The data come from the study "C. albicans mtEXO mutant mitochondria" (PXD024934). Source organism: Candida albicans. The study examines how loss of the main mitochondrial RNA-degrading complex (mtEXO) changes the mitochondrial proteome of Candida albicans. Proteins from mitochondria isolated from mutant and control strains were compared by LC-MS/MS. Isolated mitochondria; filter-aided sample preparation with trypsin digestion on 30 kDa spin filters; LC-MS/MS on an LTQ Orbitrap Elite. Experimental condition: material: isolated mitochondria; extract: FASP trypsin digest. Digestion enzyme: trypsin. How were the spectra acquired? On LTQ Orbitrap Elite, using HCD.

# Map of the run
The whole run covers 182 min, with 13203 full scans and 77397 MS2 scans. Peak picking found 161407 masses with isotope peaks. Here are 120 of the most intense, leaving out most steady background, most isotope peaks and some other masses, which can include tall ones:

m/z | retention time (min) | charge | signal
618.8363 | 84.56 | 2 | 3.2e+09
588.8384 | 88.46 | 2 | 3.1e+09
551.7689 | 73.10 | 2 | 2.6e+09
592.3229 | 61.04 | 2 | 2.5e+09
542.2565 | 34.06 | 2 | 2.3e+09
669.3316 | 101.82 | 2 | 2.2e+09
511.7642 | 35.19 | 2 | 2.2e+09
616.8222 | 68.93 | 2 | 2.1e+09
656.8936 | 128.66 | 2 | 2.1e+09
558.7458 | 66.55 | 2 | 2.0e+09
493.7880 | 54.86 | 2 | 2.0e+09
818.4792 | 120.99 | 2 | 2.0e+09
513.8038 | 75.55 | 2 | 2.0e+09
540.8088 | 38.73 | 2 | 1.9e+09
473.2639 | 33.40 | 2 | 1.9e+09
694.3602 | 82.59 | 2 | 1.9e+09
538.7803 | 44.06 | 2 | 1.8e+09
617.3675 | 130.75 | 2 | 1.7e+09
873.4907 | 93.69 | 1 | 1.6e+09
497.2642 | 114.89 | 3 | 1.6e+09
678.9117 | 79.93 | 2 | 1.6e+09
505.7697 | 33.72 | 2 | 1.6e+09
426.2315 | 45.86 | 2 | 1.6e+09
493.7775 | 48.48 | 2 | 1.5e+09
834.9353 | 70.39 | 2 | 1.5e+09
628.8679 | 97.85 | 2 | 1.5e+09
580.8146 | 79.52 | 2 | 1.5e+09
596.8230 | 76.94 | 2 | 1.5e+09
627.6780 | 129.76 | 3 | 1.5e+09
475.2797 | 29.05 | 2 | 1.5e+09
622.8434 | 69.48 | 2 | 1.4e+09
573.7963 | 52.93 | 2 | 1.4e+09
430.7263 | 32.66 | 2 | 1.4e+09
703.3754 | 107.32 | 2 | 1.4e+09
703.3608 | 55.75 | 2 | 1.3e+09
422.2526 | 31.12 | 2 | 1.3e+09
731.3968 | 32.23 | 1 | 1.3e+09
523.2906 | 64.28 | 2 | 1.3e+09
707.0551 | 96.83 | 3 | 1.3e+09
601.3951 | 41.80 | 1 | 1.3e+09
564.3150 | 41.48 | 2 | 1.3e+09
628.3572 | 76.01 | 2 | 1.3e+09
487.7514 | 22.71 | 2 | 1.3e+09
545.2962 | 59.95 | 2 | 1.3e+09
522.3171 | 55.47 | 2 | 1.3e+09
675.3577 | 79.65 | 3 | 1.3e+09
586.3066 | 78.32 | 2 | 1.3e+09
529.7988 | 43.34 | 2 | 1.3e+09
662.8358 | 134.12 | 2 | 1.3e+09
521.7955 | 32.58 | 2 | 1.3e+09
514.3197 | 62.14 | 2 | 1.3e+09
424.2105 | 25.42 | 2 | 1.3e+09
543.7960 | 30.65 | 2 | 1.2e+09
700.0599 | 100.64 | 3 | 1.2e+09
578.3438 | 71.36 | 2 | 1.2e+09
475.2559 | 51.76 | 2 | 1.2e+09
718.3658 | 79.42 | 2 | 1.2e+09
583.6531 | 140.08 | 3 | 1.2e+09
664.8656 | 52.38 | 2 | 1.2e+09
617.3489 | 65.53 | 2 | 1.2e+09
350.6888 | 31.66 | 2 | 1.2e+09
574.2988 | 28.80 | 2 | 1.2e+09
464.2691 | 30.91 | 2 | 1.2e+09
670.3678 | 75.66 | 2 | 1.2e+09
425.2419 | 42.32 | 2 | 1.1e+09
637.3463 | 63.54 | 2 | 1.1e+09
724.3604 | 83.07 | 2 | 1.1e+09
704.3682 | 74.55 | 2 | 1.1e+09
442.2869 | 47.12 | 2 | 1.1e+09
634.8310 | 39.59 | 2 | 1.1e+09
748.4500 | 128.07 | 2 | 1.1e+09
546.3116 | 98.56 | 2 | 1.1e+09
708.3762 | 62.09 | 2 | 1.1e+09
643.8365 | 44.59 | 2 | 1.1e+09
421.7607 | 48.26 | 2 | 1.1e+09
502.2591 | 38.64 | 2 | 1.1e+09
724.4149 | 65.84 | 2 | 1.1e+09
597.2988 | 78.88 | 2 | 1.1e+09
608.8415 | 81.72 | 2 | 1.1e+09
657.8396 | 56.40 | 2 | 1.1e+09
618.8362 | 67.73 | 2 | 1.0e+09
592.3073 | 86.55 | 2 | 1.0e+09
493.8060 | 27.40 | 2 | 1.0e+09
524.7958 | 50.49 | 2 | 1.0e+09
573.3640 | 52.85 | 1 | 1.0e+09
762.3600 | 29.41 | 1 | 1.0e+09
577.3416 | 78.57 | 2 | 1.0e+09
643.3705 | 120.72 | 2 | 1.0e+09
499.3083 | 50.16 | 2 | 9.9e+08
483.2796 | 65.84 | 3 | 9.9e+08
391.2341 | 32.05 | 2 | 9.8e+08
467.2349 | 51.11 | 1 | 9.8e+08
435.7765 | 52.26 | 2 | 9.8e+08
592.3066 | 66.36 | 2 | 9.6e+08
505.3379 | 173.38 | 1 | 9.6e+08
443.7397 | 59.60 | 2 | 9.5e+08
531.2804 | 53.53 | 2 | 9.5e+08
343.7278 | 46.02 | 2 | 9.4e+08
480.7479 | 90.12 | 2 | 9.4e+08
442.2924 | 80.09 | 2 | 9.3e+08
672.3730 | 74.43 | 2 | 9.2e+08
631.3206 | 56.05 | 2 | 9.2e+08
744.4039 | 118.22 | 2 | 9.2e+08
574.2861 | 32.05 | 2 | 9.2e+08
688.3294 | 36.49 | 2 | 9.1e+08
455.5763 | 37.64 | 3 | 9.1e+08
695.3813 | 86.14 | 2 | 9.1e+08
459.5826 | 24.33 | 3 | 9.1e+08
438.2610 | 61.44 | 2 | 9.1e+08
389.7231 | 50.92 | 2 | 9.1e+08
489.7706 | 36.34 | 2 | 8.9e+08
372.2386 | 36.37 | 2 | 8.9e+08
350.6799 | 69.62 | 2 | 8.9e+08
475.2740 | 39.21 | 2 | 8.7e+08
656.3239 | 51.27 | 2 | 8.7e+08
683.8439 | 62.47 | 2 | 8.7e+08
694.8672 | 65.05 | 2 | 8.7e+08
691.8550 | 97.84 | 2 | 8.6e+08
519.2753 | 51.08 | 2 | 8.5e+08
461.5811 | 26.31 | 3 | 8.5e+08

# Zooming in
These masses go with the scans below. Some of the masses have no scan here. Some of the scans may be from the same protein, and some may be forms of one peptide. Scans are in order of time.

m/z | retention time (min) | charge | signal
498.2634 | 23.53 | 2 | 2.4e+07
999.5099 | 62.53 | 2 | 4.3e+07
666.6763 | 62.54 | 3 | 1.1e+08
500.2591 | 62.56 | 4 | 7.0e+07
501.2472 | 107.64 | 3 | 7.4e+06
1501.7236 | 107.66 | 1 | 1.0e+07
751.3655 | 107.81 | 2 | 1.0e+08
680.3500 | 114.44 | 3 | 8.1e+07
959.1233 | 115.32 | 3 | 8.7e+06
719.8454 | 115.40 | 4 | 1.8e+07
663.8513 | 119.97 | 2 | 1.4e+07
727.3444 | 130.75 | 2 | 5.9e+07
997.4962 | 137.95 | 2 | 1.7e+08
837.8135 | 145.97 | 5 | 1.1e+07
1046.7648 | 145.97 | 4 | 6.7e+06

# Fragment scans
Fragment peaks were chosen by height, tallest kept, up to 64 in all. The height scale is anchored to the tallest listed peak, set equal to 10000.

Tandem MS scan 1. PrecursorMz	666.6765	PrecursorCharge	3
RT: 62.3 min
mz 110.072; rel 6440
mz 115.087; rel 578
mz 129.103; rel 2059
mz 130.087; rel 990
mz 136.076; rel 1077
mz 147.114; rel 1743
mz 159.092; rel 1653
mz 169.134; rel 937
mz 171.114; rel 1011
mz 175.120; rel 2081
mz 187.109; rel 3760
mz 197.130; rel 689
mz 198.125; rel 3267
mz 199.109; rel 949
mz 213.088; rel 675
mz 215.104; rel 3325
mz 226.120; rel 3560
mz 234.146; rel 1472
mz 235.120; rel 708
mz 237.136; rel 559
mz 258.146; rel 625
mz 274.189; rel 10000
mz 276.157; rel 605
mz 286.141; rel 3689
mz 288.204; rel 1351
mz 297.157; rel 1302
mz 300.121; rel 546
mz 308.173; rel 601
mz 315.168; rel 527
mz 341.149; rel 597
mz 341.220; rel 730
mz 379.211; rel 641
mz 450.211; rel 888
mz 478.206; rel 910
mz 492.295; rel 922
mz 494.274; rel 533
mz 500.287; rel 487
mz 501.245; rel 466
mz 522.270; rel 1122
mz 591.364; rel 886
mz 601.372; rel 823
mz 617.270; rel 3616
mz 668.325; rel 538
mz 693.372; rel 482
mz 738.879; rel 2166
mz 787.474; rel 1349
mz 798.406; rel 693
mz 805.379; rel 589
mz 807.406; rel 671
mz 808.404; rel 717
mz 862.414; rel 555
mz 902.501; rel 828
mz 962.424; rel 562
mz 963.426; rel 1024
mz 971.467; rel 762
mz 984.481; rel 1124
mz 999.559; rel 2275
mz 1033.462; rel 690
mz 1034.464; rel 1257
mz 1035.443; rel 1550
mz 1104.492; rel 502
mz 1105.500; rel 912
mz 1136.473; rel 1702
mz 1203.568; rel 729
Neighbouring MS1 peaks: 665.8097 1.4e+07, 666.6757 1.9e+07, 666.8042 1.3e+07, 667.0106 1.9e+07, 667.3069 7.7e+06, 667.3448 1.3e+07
Proposed peptide: DVAVHPENHPDSVLVDVR (99%)
Peak identities: 110.07 (Imm-H) | 171.11 (internal VA) | 175.12 (y1) | 187.11 (a2) | 213.09 (internal PD) | 215.10 (b2) | 235.12 (internal HP) | 237.14 (internal VH) | 258.15 (a3) | 274.19 (y2) | 286.14 (b3) | 300.12 (internal PDS) | 308.17 (internal AVH) | 341.15 (internal PEN) | 478.21 (internal HPEN) | 494.27 (a5) | 500.29 (y9++) | 522.27 (b5) | 601.37 (y5) | 738.88 (y13++) | 787.47 (y7) | 798.41 (y14-H2O++) | 807.41 (y14++) | 862.41 (b8) | 902.50 (y8) | 999.56 (y9)

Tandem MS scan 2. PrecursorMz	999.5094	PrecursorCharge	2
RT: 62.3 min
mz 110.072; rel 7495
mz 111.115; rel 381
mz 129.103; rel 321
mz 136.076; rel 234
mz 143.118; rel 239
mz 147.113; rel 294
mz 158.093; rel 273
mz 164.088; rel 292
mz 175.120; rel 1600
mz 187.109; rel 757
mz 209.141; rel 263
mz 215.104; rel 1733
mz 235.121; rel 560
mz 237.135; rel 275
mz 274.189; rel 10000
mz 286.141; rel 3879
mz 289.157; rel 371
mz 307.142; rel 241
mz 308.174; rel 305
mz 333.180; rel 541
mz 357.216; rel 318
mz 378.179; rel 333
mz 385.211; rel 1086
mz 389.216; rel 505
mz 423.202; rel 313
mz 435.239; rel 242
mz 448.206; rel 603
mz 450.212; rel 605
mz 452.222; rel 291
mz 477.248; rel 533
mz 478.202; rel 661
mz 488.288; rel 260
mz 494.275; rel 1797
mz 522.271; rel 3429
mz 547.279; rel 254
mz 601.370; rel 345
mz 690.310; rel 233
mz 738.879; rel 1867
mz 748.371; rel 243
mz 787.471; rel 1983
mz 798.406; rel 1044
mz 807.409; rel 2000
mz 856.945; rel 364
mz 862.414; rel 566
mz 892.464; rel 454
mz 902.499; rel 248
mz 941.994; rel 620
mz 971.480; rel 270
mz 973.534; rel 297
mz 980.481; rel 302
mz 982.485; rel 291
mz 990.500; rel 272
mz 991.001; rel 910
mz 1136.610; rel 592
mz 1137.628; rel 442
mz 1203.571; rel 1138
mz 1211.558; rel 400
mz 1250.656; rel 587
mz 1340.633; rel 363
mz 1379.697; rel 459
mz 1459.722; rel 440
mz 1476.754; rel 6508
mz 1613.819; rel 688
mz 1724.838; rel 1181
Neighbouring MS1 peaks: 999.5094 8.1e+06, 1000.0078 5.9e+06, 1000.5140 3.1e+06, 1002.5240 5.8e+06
Same neutral mass as scan 1, at another charge and at about the same time. The peaks in common include scan 1's b8, y1, y2, y5, y7, y8, y13++ and y14++.
Proposed peptide: DVAVHPENHPDSVLVDVR (98%)
Peak identities: 110.07 (Imm-H) | 158.09 (y1-NH3) | 175.12 (y1) | 187.11 (a2) | 209.14 (internal VH-CO) | 215.10 (b2) | 235.12 (internal HP) | 237.14 (internal VH) | 274.19 (y2) | 286.14 (b3) | 308.17 (internal AVH) | 357.22 (a4) | 385.21 (b4) | 389.22 (y3) | 488.29 (y4) | 494.28 (a5) | 522.27 (b5) | 601.37 (y5) | 738.88 (y13++) | 748.37 (b7) | 787.47 (y7) | 798.41 (y14-H2O++) | 807.41 (y14++) | 856.95 (y15++) | 862.41 (b8) | 892.46 (y16++) | 902.50 (y8) | 941.99 (y17++) | 990.50 (precursor-H2O++) | 991.00 (precursor-NH3++) | 1136.61 (y10) | 1211.56 (b11) | 1250.66 (y11) | 1379.70 (y12) | 1459.72 (y13-NH3) | 1476.75 (y13) | 1613.82 (y14) | 1724.84 (b16)

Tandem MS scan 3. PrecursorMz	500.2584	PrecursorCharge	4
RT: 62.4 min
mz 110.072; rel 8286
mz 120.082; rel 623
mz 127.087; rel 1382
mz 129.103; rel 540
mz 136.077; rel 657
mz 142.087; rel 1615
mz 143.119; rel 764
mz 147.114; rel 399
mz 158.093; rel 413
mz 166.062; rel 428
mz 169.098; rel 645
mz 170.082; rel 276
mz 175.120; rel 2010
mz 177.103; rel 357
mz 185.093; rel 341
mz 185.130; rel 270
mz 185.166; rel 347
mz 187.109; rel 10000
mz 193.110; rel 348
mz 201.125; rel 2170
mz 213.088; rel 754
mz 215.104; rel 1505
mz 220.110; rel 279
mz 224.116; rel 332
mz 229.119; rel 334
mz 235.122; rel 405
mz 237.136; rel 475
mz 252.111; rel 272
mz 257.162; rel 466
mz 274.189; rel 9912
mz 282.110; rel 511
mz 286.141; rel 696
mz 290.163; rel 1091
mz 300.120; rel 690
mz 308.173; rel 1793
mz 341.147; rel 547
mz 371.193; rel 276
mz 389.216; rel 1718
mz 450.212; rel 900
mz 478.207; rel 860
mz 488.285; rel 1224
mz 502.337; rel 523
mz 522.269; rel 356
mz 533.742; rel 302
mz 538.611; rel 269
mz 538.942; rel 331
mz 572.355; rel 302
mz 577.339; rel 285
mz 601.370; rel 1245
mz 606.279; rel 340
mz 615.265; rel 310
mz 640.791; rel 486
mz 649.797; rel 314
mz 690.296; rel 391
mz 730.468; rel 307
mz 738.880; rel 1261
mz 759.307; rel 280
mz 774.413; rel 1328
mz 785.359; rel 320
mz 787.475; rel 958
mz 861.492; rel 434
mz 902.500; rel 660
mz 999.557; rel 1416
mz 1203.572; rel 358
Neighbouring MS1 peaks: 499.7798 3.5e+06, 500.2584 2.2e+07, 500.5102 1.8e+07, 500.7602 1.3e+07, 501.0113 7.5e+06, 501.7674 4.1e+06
Same neutral mass as scan 2, in a different charge state and at about the same time. The peaks in common include scan 2's y1, y2, y3, y4, y5, y7, y8 and y13++.
Proposed peptide: DVAVHPENHPDSVLVDVR (99%)
Peak identities: 110.07 (Imm-H) | 158.09 (y1-NH3) | 175.12 (y1) | 185.09 (internal PD-CO) | 187.11 (a2) | 213.09 (internal PD) | 215.10 (b2) | 224.12 (internal NH-CO) | 235.12 (internal HP) | 237.14 (internal VH) | 252.11 (internal NH) | 257.16 (y2-NH3) | 274.19 (y2) | 282.11 (internal PDS-H2O) | 286.14 (b3) | 300.12 (internal PDS) | 308.17 (internal AVH) | 341.15 (internal PEN) | 389.22 (y3) | 478.21 (internal HPEN) | 488.29 (y4) | 522.27 (b5) | 538.61 (y14+++) | 538.94 (y14+++ M+1) | 601.37 (y5) | 606.28 (b11++) | 640.79 (b12-H2O++) | 649.80 (b12++) | 738.88 (y13++) | 787.48 (y7) | 902.50 (y8) | 999.56 (y9)

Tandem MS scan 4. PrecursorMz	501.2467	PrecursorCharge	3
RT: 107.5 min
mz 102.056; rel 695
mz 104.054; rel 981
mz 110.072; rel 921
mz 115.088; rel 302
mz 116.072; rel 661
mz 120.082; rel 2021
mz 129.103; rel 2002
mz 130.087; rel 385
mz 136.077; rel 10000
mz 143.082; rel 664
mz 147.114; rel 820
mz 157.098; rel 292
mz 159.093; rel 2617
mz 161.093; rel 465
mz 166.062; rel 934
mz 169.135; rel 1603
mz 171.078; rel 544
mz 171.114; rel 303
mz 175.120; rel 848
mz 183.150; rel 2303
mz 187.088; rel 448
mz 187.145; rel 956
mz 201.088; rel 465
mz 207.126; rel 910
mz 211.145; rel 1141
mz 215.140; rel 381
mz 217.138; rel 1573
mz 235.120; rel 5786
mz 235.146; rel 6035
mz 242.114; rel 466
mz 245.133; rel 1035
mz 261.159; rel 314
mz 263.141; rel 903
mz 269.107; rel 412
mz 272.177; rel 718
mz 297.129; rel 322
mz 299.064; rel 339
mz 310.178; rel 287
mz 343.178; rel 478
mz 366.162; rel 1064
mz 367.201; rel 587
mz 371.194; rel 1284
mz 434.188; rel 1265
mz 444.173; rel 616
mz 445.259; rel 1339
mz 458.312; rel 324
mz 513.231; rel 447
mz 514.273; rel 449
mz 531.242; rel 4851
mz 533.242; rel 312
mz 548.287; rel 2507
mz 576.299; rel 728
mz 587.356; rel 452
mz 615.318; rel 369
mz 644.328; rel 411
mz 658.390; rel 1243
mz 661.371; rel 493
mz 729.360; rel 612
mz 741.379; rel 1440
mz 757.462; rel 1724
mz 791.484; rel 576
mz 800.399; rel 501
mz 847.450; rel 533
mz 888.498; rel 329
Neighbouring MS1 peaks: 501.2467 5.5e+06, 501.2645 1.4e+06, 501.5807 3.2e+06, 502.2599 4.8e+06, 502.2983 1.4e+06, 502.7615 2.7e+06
Proposed peptide: STAAEELANTFGYK (99%)
Peak identities: 102.06 (Imm-E) | 120.08 (Imm-F) | 129.10 (y1-H2O) | 130.09 (y1-NH3) | 136.08 (Imm-Y) | 147.11 (y1) | 161.09 (a2) | 171.08 (b2-H2O) | 242.11 (b3-H2O) | 310.18 (y2) | 367.20 (y3) | 514.27 (y4) | 615.32 (y5) | 729.36 (y6) | 800.40 (y7)

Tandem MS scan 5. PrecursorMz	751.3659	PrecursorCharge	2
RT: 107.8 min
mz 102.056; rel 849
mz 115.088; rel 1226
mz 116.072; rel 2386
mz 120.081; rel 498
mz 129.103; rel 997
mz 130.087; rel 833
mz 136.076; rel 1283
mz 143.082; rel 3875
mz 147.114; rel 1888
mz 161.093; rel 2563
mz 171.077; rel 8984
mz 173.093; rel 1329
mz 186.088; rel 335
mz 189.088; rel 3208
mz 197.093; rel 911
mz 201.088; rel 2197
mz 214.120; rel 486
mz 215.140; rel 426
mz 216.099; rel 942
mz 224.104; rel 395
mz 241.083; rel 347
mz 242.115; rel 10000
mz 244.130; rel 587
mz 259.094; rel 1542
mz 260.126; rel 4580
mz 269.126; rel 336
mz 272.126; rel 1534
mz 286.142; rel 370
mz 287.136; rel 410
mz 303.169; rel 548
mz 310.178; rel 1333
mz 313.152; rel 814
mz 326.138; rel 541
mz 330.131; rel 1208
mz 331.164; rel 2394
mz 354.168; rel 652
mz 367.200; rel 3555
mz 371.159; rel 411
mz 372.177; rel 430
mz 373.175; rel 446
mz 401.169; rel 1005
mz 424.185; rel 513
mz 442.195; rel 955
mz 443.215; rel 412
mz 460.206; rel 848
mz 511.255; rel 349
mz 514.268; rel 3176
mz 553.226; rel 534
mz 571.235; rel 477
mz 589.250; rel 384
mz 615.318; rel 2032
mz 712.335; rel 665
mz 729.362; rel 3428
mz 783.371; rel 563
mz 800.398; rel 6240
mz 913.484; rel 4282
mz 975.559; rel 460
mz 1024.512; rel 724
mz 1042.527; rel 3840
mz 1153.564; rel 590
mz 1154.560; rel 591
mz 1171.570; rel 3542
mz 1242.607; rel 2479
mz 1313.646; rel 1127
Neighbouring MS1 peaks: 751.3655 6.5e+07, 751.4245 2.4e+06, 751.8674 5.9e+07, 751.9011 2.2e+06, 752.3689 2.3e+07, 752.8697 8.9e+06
Same neutral mass as scan 4, in a different charge state and at about the same time. Shared peaks include scan 4's y1, y2, y3, y4, y5, y6 and y7.
Proposed peptide: STAAEELANTFGYK (99%)
Peak identities: 102.06 (Imm-E) | 115.09 (internal AA-CO) | 120.08 (Imm-F) | 129.10 (y1-H2O) | 130.09 (y1-NH3) | 136.08 (Imm-Y) | 143.08 (internal AA) | 147.11 (y1) | 161.09 (a2) | 171.08 (b2-H2O) | 173.09 (internal TA) | 186.09 (internal AN) | 189.09 (b2) | 201.09 (internal AE) | 216.10 (internal NT) | 241.08 (internal EE-H2O) | 242.12 (b3-H2O) | 244.13 (internal TAA) | 259.09 (internal EE) | 260.13 (b3) | 269.13 (internal ANT-H2O) | 272.13 (internal AAE) | 287.14 (internal ANT) | 303.17 (a4) | 310.18 (y2) | 313.15 (b4-H2O) | 330.13 (internal AEE) | 331.16 (b4) | 354.17 (internal EEL-H2O) | 367.20 (y3) | 372.18 (internal EEL) | 373.18 (internal TAAE) | 401.17 (internal AAEE) | 442.20 (b5-H2O) | 443.22 (internal AEEL) | 460.21 (b5) | 514.27 (y4) | 571.24 (b6-H2O) | 589.25 (b6) | 615.32 (y5) | 712.34 (y6-NH3) | 729.36 (y6) | 783.37 (y7-NH3) | 800.40 (y7) | 913.48 (y8) | 1024.51 (y9-H2O) | 1042.53 (y9) | 1153.56 (y10-H2O) | 1154.56 (y10-H2O M+1) | 1171.57 (y10) | 1242.61 (y11) | 1313.65 (y12)

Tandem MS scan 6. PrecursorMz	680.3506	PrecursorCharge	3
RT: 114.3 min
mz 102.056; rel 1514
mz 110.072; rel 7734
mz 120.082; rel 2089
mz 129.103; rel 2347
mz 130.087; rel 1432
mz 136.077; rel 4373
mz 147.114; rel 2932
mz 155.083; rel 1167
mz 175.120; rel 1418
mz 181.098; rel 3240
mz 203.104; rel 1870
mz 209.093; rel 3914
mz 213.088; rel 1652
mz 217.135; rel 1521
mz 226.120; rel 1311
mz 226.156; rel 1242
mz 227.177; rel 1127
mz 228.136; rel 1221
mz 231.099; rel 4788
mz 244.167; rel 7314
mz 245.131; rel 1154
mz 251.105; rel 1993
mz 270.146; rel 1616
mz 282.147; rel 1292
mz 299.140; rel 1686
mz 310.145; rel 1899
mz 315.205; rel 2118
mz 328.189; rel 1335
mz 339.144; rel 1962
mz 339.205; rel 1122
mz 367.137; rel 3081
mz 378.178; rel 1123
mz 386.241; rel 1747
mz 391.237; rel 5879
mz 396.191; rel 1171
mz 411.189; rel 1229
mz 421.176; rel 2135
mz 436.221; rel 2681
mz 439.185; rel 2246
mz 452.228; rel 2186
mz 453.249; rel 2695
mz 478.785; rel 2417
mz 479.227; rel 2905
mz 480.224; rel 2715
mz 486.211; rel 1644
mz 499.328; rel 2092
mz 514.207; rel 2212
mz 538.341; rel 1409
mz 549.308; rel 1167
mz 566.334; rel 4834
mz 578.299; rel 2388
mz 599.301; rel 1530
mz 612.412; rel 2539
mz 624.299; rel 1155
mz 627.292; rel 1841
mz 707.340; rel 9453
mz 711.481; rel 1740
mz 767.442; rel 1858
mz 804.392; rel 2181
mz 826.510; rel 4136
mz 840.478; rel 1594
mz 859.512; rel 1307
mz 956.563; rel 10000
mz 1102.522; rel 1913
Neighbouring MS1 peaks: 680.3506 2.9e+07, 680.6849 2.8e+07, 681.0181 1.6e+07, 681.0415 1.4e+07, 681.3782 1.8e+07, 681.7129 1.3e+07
Proposed peptide: EPTEFGDGHIPGALNIPFK (60%) or something unlisted (40%)
Peak identities: 102.06 (a1) | 110.07 (Imm-H) | 120.08 (Imm-F) | 129.10 (y1-H2O) | 130.09 (y1-NH3) | 147.11 (y1) | 209.09 (b2-H2O) | 226.12 (internal PGA) | 310.15 (b3-H2O) | 339.21 (internal IPGA) | 367.14 (internal GDGH) | 391.24 (y3) | 439.19 (b4-H2O) | 453.25 (internal PGALN) | 478.79 (y9++) | 566.33 (internal PGALNI) | 859.51 (y8) | 956.56 (y9)

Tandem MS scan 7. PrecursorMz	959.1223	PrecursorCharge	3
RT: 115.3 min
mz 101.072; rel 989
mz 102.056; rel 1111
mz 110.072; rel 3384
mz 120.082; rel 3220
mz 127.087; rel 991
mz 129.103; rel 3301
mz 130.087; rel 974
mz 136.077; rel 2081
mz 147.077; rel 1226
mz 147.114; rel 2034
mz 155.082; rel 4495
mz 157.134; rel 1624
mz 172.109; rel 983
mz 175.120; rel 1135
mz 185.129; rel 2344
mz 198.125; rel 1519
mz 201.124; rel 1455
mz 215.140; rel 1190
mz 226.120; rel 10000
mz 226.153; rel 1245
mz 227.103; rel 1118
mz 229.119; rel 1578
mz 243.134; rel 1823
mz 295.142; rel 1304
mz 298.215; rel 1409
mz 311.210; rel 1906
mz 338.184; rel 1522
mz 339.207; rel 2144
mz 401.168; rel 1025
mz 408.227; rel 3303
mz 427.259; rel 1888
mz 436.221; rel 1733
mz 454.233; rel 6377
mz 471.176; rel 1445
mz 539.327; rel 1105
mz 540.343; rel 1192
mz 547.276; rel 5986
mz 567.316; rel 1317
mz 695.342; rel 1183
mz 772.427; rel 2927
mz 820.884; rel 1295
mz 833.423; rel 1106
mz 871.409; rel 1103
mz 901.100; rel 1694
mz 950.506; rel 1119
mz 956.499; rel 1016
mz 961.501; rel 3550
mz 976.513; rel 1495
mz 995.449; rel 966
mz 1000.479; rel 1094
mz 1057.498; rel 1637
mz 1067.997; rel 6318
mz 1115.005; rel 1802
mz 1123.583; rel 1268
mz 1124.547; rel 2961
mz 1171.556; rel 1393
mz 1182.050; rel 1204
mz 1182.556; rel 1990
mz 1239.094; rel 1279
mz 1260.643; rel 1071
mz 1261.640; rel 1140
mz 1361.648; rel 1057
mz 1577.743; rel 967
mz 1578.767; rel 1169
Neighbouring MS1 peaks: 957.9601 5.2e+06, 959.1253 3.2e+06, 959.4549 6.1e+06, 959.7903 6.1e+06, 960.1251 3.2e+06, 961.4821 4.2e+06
Proposed peptide: SSPGALDLPEEDFQEHFGFPKPSTDK (90%)
Peak identities: 101.07 (Imm-Q) | 102.06 (Imm-E) | 110.07 (Imm-H) | 120.08 (Imm-F) | 129.10 (y1-H2O) | 130.09 (y1-NH3) | 147.08 (a2) | 147.11 (y1) | 226.12 (internal PGA) | 339.21 (internal PGAL) | 401.17 (internal PSTD) | 454.23 (internal PGALD) | 471.18 (internal PEED) | 547.28 (y5) | 567.32 (internal PGALDL) | 695.34 (y12++) | 772.43 (y7) | 901.10 (y24+++) | 976.51 (y9) | 1068.00 (y18++) | 1123.58 (y10) | 1124.55 (y19++) | 1182.05 (y20++) | 1182.56 (y20++ M+1) | 1260.64 (y11) | 1261.64 (y11 M+1)

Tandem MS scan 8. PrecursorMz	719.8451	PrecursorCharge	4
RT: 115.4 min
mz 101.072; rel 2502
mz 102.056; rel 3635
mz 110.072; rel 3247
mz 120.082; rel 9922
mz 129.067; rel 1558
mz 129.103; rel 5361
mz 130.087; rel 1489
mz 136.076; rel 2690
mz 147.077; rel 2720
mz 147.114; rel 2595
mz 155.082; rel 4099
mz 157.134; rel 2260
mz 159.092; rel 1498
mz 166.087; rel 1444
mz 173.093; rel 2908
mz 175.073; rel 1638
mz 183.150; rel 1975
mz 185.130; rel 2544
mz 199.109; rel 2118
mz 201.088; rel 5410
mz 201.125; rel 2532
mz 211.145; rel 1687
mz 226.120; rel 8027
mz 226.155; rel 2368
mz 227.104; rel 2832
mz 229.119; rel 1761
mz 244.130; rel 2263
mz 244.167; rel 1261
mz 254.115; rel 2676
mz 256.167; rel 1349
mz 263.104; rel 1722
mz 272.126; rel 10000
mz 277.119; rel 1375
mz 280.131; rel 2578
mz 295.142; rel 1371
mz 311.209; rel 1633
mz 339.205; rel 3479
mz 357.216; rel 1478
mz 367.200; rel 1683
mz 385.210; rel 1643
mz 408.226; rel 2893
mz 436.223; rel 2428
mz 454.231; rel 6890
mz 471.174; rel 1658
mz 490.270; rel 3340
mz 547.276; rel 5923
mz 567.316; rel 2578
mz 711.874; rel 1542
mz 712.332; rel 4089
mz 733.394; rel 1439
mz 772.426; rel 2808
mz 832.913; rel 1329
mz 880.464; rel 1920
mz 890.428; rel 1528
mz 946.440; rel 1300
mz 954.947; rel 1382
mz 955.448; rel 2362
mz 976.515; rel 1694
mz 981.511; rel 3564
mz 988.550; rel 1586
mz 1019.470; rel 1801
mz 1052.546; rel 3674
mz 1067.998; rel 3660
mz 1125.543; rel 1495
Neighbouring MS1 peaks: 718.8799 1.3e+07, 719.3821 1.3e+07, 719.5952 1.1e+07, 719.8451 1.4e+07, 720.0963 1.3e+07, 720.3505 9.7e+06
Proposed peptide: SSPGALDLPEEDFQEHFGFPKPSTDK at M+1 (90%)
Peak identities: 101.07 (Imm-Q) | 102.06 (Imm-E) | 110.07 (Imm-H) | 120.08 (Imm-F) | 129.10 (y1-H2O) | 130.09 (y1-NH3) | 147.08 (a2) | 147.11 (y1) | 173.09 (y3-H2O++) | 175.07 (b2) | 226.12 (internal PGA) | 244.13 (a3) | 254.12 (b3-H2O) | 272.13 (b3) | 339.21 (internal PGAL) | 454.23 (internal PGALD) | 471.17 (internal PEED) | 547.28 (y5) | 567.32 (internal PGALDL) | 712.33 (y18+++) | 772.43 (y7) | 832.91 (y14++) | 890.43 (y15++) | 946.44 (y16-NH3++) | 954.95 (y16++) | 955.45 (y16++ M+1) | 976.52 (y9) | 1019.47 (y17++) | 1068.00 (y18++)

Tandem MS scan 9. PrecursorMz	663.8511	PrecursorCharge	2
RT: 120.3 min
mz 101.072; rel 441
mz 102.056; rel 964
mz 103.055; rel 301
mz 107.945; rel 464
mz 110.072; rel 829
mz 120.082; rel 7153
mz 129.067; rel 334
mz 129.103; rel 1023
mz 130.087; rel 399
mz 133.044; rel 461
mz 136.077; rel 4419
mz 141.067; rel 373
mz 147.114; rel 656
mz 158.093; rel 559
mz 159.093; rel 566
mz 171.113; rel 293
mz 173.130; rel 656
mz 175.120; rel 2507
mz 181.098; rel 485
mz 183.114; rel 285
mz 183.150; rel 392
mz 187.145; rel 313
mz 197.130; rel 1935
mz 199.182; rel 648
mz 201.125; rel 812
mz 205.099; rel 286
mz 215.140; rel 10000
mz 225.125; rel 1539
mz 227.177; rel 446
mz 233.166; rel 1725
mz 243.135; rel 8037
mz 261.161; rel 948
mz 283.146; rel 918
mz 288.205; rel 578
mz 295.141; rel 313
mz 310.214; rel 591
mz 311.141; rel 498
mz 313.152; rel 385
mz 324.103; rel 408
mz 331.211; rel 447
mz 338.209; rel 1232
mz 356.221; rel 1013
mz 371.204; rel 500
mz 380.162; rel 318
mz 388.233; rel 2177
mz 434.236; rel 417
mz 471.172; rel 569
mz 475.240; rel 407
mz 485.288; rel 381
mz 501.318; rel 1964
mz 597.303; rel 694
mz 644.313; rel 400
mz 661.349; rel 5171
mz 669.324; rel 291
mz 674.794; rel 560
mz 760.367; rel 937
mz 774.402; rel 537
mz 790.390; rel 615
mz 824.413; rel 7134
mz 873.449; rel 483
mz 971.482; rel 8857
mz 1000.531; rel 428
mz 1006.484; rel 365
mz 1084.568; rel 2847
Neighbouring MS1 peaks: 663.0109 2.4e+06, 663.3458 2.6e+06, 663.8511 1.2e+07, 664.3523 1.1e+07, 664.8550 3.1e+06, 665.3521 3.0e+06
Proposed peptide: ELIFYC(+57.02)LGGVR (99%)
Peak identities: 102.06 (a1) | 120.08 (Imm-F) | 133.04 (Imm-C(cam)) | 136.08 (Imm-Y) | 158.09 (y1-NH3) | 171.11 (internal LG) | 175.12 (y1) | 199.18 (internal LI-CO) | 215.14 (a2) | 225.13 (b2-H2O) | 227.18 (internal LI) | 233.17 (internal IF-CO) | 243.14 (b2) | 261.16 (internal IF) | 283.15 (internal FY-CO) | 311.14 (internal FY) | 324.10 (internal YC(+57.02)) | 331.21 (y3) | 338.21 (b3-H2O) | 356.22 (b3) | 371.20 (y4-NH3) | 388.23 (y4) | 471.17 (internal FYC(+57.02)) | 501.32 (y5) | 661.35 (y6) | 824.41 (y7) | 971.48 (y8) | 1084.57 (y9)

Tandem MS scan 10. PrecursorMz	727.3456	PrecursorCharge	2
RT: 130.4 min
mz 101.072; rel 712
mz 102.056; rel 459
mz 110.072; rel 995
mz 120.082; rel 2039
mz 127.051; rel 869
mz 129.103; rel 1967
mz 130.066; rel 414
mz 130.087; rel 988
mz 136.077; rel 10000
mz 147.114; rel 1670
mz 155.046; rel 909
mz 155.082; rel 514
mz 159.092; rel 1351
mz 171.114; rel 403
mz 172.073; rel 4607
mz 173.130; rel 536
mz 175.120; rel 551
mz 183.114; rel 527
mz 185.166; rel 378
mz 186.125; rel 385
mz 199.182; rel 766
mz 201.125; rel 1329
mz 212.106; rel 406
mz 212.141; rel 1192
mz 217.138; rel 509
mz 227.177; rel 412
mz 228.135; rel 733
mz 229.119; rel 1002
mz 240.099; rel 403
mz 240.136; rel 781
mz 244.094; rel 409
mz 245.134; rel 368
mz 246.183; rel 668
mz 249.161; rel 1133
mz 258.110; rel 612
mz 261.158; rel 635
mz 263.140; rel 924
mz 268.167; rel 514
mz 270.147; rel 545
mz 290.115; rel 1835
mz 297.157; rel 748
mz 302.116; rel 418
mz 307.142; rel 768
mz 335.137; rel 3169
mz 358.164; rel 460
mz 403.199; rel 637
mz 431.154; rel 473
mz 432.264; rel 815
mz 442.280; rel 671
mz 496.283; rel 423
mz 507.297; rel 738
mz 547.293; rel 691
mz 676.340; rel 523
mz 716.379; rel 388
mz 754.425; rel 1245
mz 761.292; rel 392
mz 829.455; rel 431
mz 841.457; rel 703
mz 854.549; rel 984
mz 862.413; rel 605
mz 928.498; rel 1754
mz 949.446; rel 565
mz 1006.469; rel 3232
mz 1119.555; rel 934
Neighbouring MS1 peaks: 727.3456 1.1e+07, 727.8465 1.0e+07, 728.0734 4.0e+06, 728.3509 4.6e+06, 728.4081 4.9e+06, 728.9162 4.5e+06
Proposed peptide: GNYLGSWEDWVK (99%)
Peak identities: 102.06 (Imm-E) | 129.10 (y1-H2O) | 130.09 (y1-NH3) | 136.08 (Imm-Y) | 147.11 (y1) | 155.05 (b2-NH3) | 159.09 (Imm-W) | 171.11 (internal LG) | 172.07 (b2) | 246.18 (y2) | 302.12 (internal DW) | 307.14 (a3) | 335.14 (b3) | 432.26 (y3) | 547.29 (y4) | 676.34 (y5) | 862.41 (y6) | 949.45 (y7) | 1006.47 (y8) | 1119.56 (y9)

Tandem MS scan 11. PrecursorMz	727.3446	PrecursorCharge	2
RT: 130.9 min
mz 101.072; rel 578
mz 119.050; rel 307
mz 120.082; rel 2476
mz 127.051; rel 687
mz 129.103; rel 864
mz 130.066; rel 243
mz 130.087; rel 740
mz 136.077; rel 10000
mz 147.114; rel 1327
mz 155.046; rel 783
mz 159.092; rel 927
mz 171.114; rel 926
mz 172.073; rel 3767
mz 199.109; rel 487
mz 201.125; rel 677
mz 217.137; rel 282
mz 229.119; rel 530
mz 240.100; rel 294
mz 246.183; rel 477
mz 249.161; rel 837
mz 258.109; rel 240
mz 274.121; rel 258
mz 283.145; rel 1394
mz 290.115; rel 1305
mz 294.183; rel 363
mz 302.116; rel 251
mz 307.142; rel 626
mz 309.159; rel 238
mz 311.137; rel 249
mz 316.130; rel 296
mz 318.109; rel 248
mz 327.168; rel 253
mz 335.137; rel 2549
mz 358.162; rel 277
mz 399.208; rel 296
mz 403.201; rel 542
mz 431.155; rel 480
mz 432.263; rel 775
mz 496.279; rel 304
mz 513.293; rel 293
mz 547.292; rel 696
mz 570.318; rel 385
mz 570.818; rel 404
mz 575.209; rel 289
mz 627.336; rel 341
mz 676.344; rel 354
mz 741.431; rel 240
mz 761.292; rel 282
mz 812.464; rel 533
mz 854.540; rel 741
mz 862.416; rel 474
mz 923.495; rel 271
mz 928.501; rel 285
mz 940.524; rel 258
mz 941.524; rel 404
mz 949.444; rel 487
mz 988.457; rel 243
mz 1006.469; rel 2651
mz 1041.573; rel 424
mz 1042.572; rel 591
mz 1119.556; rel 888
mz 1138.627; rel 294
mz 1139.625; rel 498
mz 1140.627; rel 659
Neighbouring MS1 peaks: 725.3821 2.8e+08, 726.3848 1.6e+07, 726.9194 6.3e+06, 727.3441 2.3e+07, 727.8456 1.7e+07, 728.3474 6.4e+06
Same precursor as scan 10. The peaks in common include scan 10's y1, y2, y3, y4, y6, y7, y8 and y9.
Proposed peptide: GNYLGSWEDWVK (99%)
Peak identities: 129.10 (y1-H2O) | 130.09 (y1-NH3) | 136.08 (Imm-Y) | 147.11 (y1) | 155.05 (b2-NH3) | 159.09 (Imm-W) | 171.11 (internal LG) | 172.07 (b2) | 246.18 (y2) | 274.12 (internal SW) | 302.12 (internal DW) | 307.14 (a3) | 316.13 (internal WE) | 318.11 (b3-NH3) | 335.14 (b3) | 432.26 (y3) | 547.29 (y4) | 862.42 (y6) | 949.44 (y7) | 988.46 (y8-H2O) | 1006.47 (y8) | 1119.56 (y9)

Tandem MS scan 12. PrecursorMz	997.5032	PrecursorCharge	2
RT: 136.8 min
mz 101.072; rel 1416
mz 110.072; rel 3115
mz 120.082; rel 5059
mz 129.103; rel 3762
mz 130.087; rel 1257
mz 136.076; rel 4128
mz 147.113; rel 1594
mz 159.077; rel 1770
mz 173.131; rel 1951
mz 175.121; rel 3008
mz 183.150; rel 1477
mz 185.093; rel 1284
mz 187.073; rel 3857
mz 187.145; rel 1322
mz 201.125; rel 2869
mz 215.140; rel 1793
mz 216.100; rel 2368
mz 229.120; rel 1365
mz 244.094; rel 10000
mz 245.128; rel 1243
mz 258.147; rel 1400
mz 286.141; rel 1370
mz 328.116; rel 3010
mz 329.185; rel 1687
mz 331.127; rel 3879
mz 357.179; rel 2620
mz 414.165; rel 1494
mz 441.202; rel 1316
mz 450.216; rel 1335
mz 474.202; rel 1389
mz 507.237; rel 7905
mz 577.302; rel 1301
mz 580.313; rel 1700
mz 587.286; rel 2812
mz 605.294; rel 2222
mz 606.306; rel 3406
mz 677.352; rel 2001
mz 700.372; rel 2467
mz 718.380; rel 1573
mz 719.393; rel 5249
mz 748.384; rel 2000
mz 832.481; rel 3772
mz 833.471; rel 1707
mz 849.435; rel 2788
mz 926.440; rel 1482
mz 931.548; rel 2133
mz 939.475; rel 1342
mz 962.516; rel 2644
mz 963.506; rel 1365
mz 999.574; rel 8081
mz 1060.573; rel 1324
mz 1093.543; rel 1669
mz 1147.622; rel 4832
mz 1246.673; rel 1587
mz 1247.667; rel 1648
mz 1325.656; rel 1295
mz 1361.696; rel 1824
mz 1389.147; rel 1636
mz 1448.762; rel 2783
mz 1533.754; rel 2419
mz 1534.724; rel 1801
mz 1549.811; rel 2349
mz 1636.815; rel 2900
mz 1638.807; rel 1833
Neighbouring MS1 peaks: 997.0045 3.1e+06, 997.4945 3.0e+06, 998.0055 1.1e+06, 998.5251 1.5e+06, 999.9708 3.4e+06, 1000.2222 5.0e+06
Proposed peptide: no peptide assigned
Seems to contain ions of: DAGLSTSDVSEVILVGGMSR, 2+, precursor 997.00. Ions: 175.12 (y1) | 187.07 (b2) | 244.09 (b3) | 357.18 (b4) | 450.22 (y4) | 507.24 (y5) | 606.31 (y6) | 1147.62 (y11) | 1636.82 (y16)

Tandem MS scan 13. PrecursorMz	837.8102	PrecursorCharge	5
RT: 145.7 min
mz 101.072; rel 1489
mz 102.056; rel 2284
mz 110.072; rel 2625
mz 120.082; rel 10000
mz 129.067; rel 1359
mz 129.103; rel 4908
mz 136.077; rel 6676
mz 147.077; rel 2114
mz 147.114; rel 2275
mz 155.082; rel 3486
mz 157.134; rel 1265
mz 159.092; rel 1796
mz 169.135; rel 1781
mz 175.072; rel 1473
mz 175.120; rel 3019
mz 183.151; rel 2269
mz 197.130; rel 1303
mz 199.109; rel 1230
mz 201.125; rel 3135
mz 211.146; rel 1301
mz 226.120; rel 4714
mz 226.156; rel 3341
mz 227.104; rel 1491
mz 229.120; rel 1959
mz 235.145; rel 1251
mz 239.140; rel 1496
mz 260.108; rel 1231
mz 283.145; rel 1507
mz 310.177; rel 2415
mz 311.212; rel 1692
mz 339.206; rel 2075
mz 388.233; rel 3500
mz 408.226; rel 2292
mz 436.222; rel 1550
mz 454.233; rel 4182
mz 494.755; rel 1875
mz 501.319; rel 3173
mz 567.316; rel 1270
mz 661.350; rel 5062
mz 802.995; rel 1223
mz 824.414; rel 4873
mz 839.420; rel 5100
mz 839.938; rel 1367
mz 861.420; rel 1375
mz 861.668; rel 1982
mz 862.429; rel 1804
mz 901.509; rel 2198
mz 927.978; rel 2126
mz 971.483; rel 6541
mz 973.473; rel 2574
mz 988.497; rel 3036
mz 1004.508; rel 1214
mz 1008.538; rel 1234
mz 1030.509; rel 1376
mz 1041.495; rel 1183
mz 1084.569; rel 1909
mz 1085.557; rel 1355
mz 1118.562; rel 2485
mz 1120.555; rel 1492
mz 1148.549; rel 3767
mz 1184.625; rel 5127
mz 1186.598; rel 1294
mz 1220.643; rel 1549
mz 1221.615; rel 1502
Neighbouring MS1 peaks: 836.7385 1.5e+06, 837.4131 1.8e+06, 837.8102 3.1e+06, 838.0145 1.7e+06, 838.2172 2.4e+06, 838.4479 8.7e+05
Proposed peptide: SSPGALDLPEEDFQEHFGFPKPSTDKELIFYC(+57.02)LGGVR at M+2 (55%) or SSPGALDLPEEDFQ(+0.98)EHFGFPKPSTDKELIFYC(+57.02)LGGVR at M+1 (35%)
Peak identities under the best match: 101.07 (Imm-Q) | 102.06 (Imm-E) | 110.07 (Imm-H) | 120.08 (Imm-F) | 136.08 (Imm-Y) | 147.08 (a2) | 175.07 (b2) | 175.12 (y1) | 226.12 (internal PGA) | 339.21 (internal PGAL) | 388.23 (y4) | 454.23 (internal PGALD) | 501.32 (y5) | 567.32 (internal PGALDL) | 661.35 (y6) | 824.41 (y7) | 927.98 (y16++) | 971.48 (y8) | 1084.57 (y9) | 1120.56 (b30+++)

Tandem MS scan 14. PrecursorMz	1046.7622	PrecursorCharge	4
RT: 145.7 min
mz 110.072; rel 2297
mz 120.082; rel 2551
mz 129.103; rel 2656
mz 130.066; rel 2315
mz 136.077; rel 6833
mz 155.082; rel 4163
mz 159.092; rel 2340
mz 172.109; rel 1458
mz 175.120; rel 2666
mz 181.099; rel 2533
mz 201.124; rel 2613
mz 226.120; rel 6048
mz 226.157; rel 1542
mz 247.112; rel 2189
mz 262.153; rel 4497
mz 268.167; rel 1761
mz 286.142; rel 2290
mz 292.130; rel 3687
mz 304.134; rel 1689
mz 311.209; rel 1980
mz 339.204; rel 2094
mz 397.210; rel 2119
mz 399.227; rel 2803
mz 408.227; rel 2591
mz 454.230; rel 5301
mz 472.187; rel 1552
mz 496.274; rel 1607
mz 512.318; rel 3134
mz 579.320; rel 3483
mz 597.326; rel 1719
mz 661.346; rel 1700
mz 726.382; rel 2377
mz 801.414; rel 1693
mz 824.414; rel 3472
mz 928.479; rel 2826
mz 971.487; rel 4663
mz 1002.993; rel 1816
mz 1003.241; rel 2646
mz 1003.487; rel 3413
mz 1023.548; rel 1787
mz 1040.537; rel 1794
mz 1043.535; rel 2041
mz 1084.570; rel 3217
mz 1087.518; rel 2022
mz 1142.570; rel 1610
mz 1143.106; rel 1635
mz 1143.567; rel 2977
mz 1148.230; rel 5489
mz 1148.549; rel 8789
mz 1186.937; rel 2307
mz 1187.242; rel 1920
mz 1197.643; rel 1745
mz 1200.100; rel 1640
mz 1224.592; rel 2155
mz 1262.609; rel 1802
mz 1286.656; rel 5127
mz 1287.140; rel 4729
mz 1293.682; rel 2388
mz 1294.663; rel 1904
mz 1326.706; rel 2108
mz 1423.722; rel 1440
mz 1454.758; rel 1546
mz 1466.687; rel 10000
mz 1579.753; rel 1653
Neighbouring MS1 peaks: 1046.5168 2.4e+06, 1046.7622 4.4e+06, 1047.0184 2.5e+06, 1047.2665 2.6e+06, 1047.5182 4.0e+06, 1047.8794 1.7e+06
Proposed peptide: SSPGALDLPEEDFQEHFGFPKPSTDKELIFYC(+57.02)LGGVR at M+1 (60%) or SSPGALDLPEEDFQ(+0.98)EHFGFPKPSTDKELIFYC(+57.02)LGGVR (5%) or something unlisted (35%)
Peak identities under the best match: 110.07 (Imm-H) | 120.08 (Imm-F) | 136.08 (Imm-Y) | 175.12 (y1) | 226.12 (internal PGA) | 286.14 (internal PST) | 339.20 (internal PGAL) | 454.23 (internal PGALD) | 661.35 (y6) | 824.41 (y7) | 971.49 (y8) | 1002.99 (y35++++) | 1003.24 (y35++++ M+1) | 1003.49 (y35++++ M+2) | 1040.54 (y18++) | 1084.57 (y9) | 1148.23 (y29+++) | 1197.64 (y10) | 1326.71 (y11) | 1454.76 (y12)

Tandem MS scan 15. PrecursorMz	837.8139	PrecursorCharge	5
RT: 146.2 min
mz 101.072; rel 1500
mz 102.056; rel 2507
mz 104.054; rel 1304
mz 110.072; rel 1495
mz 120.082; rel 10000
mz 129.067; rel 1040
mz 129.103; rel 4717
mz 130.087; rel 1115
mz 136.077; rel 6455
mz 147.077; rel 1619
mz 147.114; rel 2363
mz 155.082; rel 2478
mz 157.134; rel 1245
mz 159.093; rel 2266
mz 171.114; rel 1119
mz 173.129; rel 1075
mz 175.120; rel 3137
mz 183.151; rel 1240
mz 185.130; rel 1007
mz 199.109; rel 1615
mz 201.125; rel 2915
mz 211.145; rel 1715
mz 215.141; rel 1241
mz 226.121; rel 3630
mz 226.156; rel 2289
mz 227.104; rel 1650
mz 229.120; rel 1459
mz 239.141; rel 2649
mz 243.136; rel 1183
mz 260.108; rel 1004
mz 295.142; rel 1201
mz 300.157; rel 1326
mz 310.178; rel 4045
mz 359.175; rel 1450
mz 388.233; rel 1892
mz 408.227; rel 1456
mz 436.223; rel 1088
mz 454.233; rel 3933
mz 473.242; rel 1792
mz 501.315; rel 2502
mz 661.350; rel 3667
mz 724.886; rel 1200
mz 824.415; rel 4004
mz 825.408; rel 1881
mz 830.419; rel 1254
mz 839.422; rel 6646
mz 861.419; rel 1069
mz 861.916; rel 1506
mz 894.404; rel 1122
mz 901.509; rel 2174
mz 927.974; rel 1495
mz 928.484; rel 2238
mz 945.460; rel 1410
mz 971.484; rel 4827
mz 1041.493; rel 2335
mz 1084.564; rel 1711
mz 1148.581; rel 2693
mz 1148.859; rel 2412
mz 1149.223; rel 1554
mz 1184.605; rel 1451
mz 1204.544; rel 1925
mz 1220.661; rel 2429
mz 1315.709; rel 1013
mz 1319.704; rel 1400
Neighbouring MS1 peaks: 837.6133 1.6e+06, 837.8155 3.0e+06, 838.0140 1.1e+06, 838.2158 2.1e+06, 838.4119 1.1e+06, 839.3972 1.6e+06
Proposed peptide: SSPGALDLPEEDFQEHFGFPKPSTDKELIFYC(+57.02)LGGVR at M+2 (60%) or something unlisted (40%)
Peak identities: 101.07 (Imm-Q) | 102.06 (Imm-E) | 110.07 (Imm-H) | 120.08 (Imm-F) | 136.08 (Imm-Y) | 147.08 (a2) | 175.12 (y1) | 226.12 (internal PGA) | 300.16 (internal ALD) | 388.23 (y4) | 454.23 (internal PGALD) | 501.32 (y5) | 661.35 (y6) | 824.42 (y7) | 927.97 (y16++) | 928.48 (y16++ M+1) | 971.48 (y8) | 1084.56 (y9)

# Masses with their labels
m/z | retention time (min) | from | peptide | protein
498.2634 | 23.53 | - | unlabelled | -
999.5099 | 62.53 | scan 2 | DVAVHPENHPDSVLVDVR | Thiosulfate sulfurtransferase (A0A1D8PTD8)
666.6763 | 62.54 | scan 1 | DVAVHPENHPDSVLVDVR | Thiosulfate sulfurtransferase (A0A1D8PTD8)
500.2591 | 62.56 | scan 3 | DVAVHPENHPDSVLVDVR | Thiosulfate sulfurtransferase (A0A1D8PTD8)
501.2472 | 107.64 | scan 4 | STAAEELANTFGYK | Thiosulfate sulfurtransferase (A0A1D8PTD8)
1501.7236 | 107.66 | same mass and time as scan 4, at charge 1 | STAAEELANTFGYK | Thiosulfate sulfurtransferase (A0A1D8PTD8)
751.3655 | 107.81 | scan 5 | STAAEELANTFGYK | Thiosulfate sulfurtransferase (A0A1D8PTD8)
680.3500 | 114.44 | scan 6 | EPTEFGDGHIPGALNIPFK (uncertain) | Thiosulfate sulfurtransferase (A0A1D8PTD8), if the peptide is right
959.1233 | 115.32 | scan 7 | SSPGALDLPEEDFQEHFGFPKPSTDK | Thiosulfate sulfurtransferase (A0A1D8PTD8)
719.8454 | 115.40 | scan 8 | SSPGALDLPEEDFQEHFGFPKPSTDK at M+1 | Thiosulfate sulfurtransferase (A0A1D8PTD8)
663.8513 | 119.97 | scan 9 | ELIFYC(+57.02)LGGVR | Thiosulfate sulfurtransferase (A0A1D8PTD8)
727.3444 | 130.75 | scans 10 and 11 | GNYLGSWEDWVK | Thiosulfate sulfurtransferase (A0A1D8PTD8)
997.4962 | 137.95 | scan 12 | unlabelled | -
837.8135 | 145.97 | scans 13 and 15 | SSPGALDLPEEDFQEHFGFPKPSTDKELIFYC(+57.02)LGGVR at M+2 (uncertain) | Thiosulfate sulfurtransferase (A0A1D8PTD8), if the peptide is right
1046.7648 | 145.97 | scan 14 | SSPGALDLPEEDFQEHFGFPKPSTDKELIFYC(+57.02)LGGVR at M+1 (uncertain) | Thiosulfate sulfurtransferase (A0A1D8PTD8), if the peptide is right

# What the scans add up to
- Scans 1, 2, 3, 4, 5, 7, 8, 9, 10, 11 and 13: 6 peptides of Thiosulfate sulfurtransferase (CAALFM_CR07020WA, A0A1D8PTD8). These scans cover residues 74-91, 111-161 and 164-175 of its 181 residues. Scans 6, 14 and 15 may belong here too.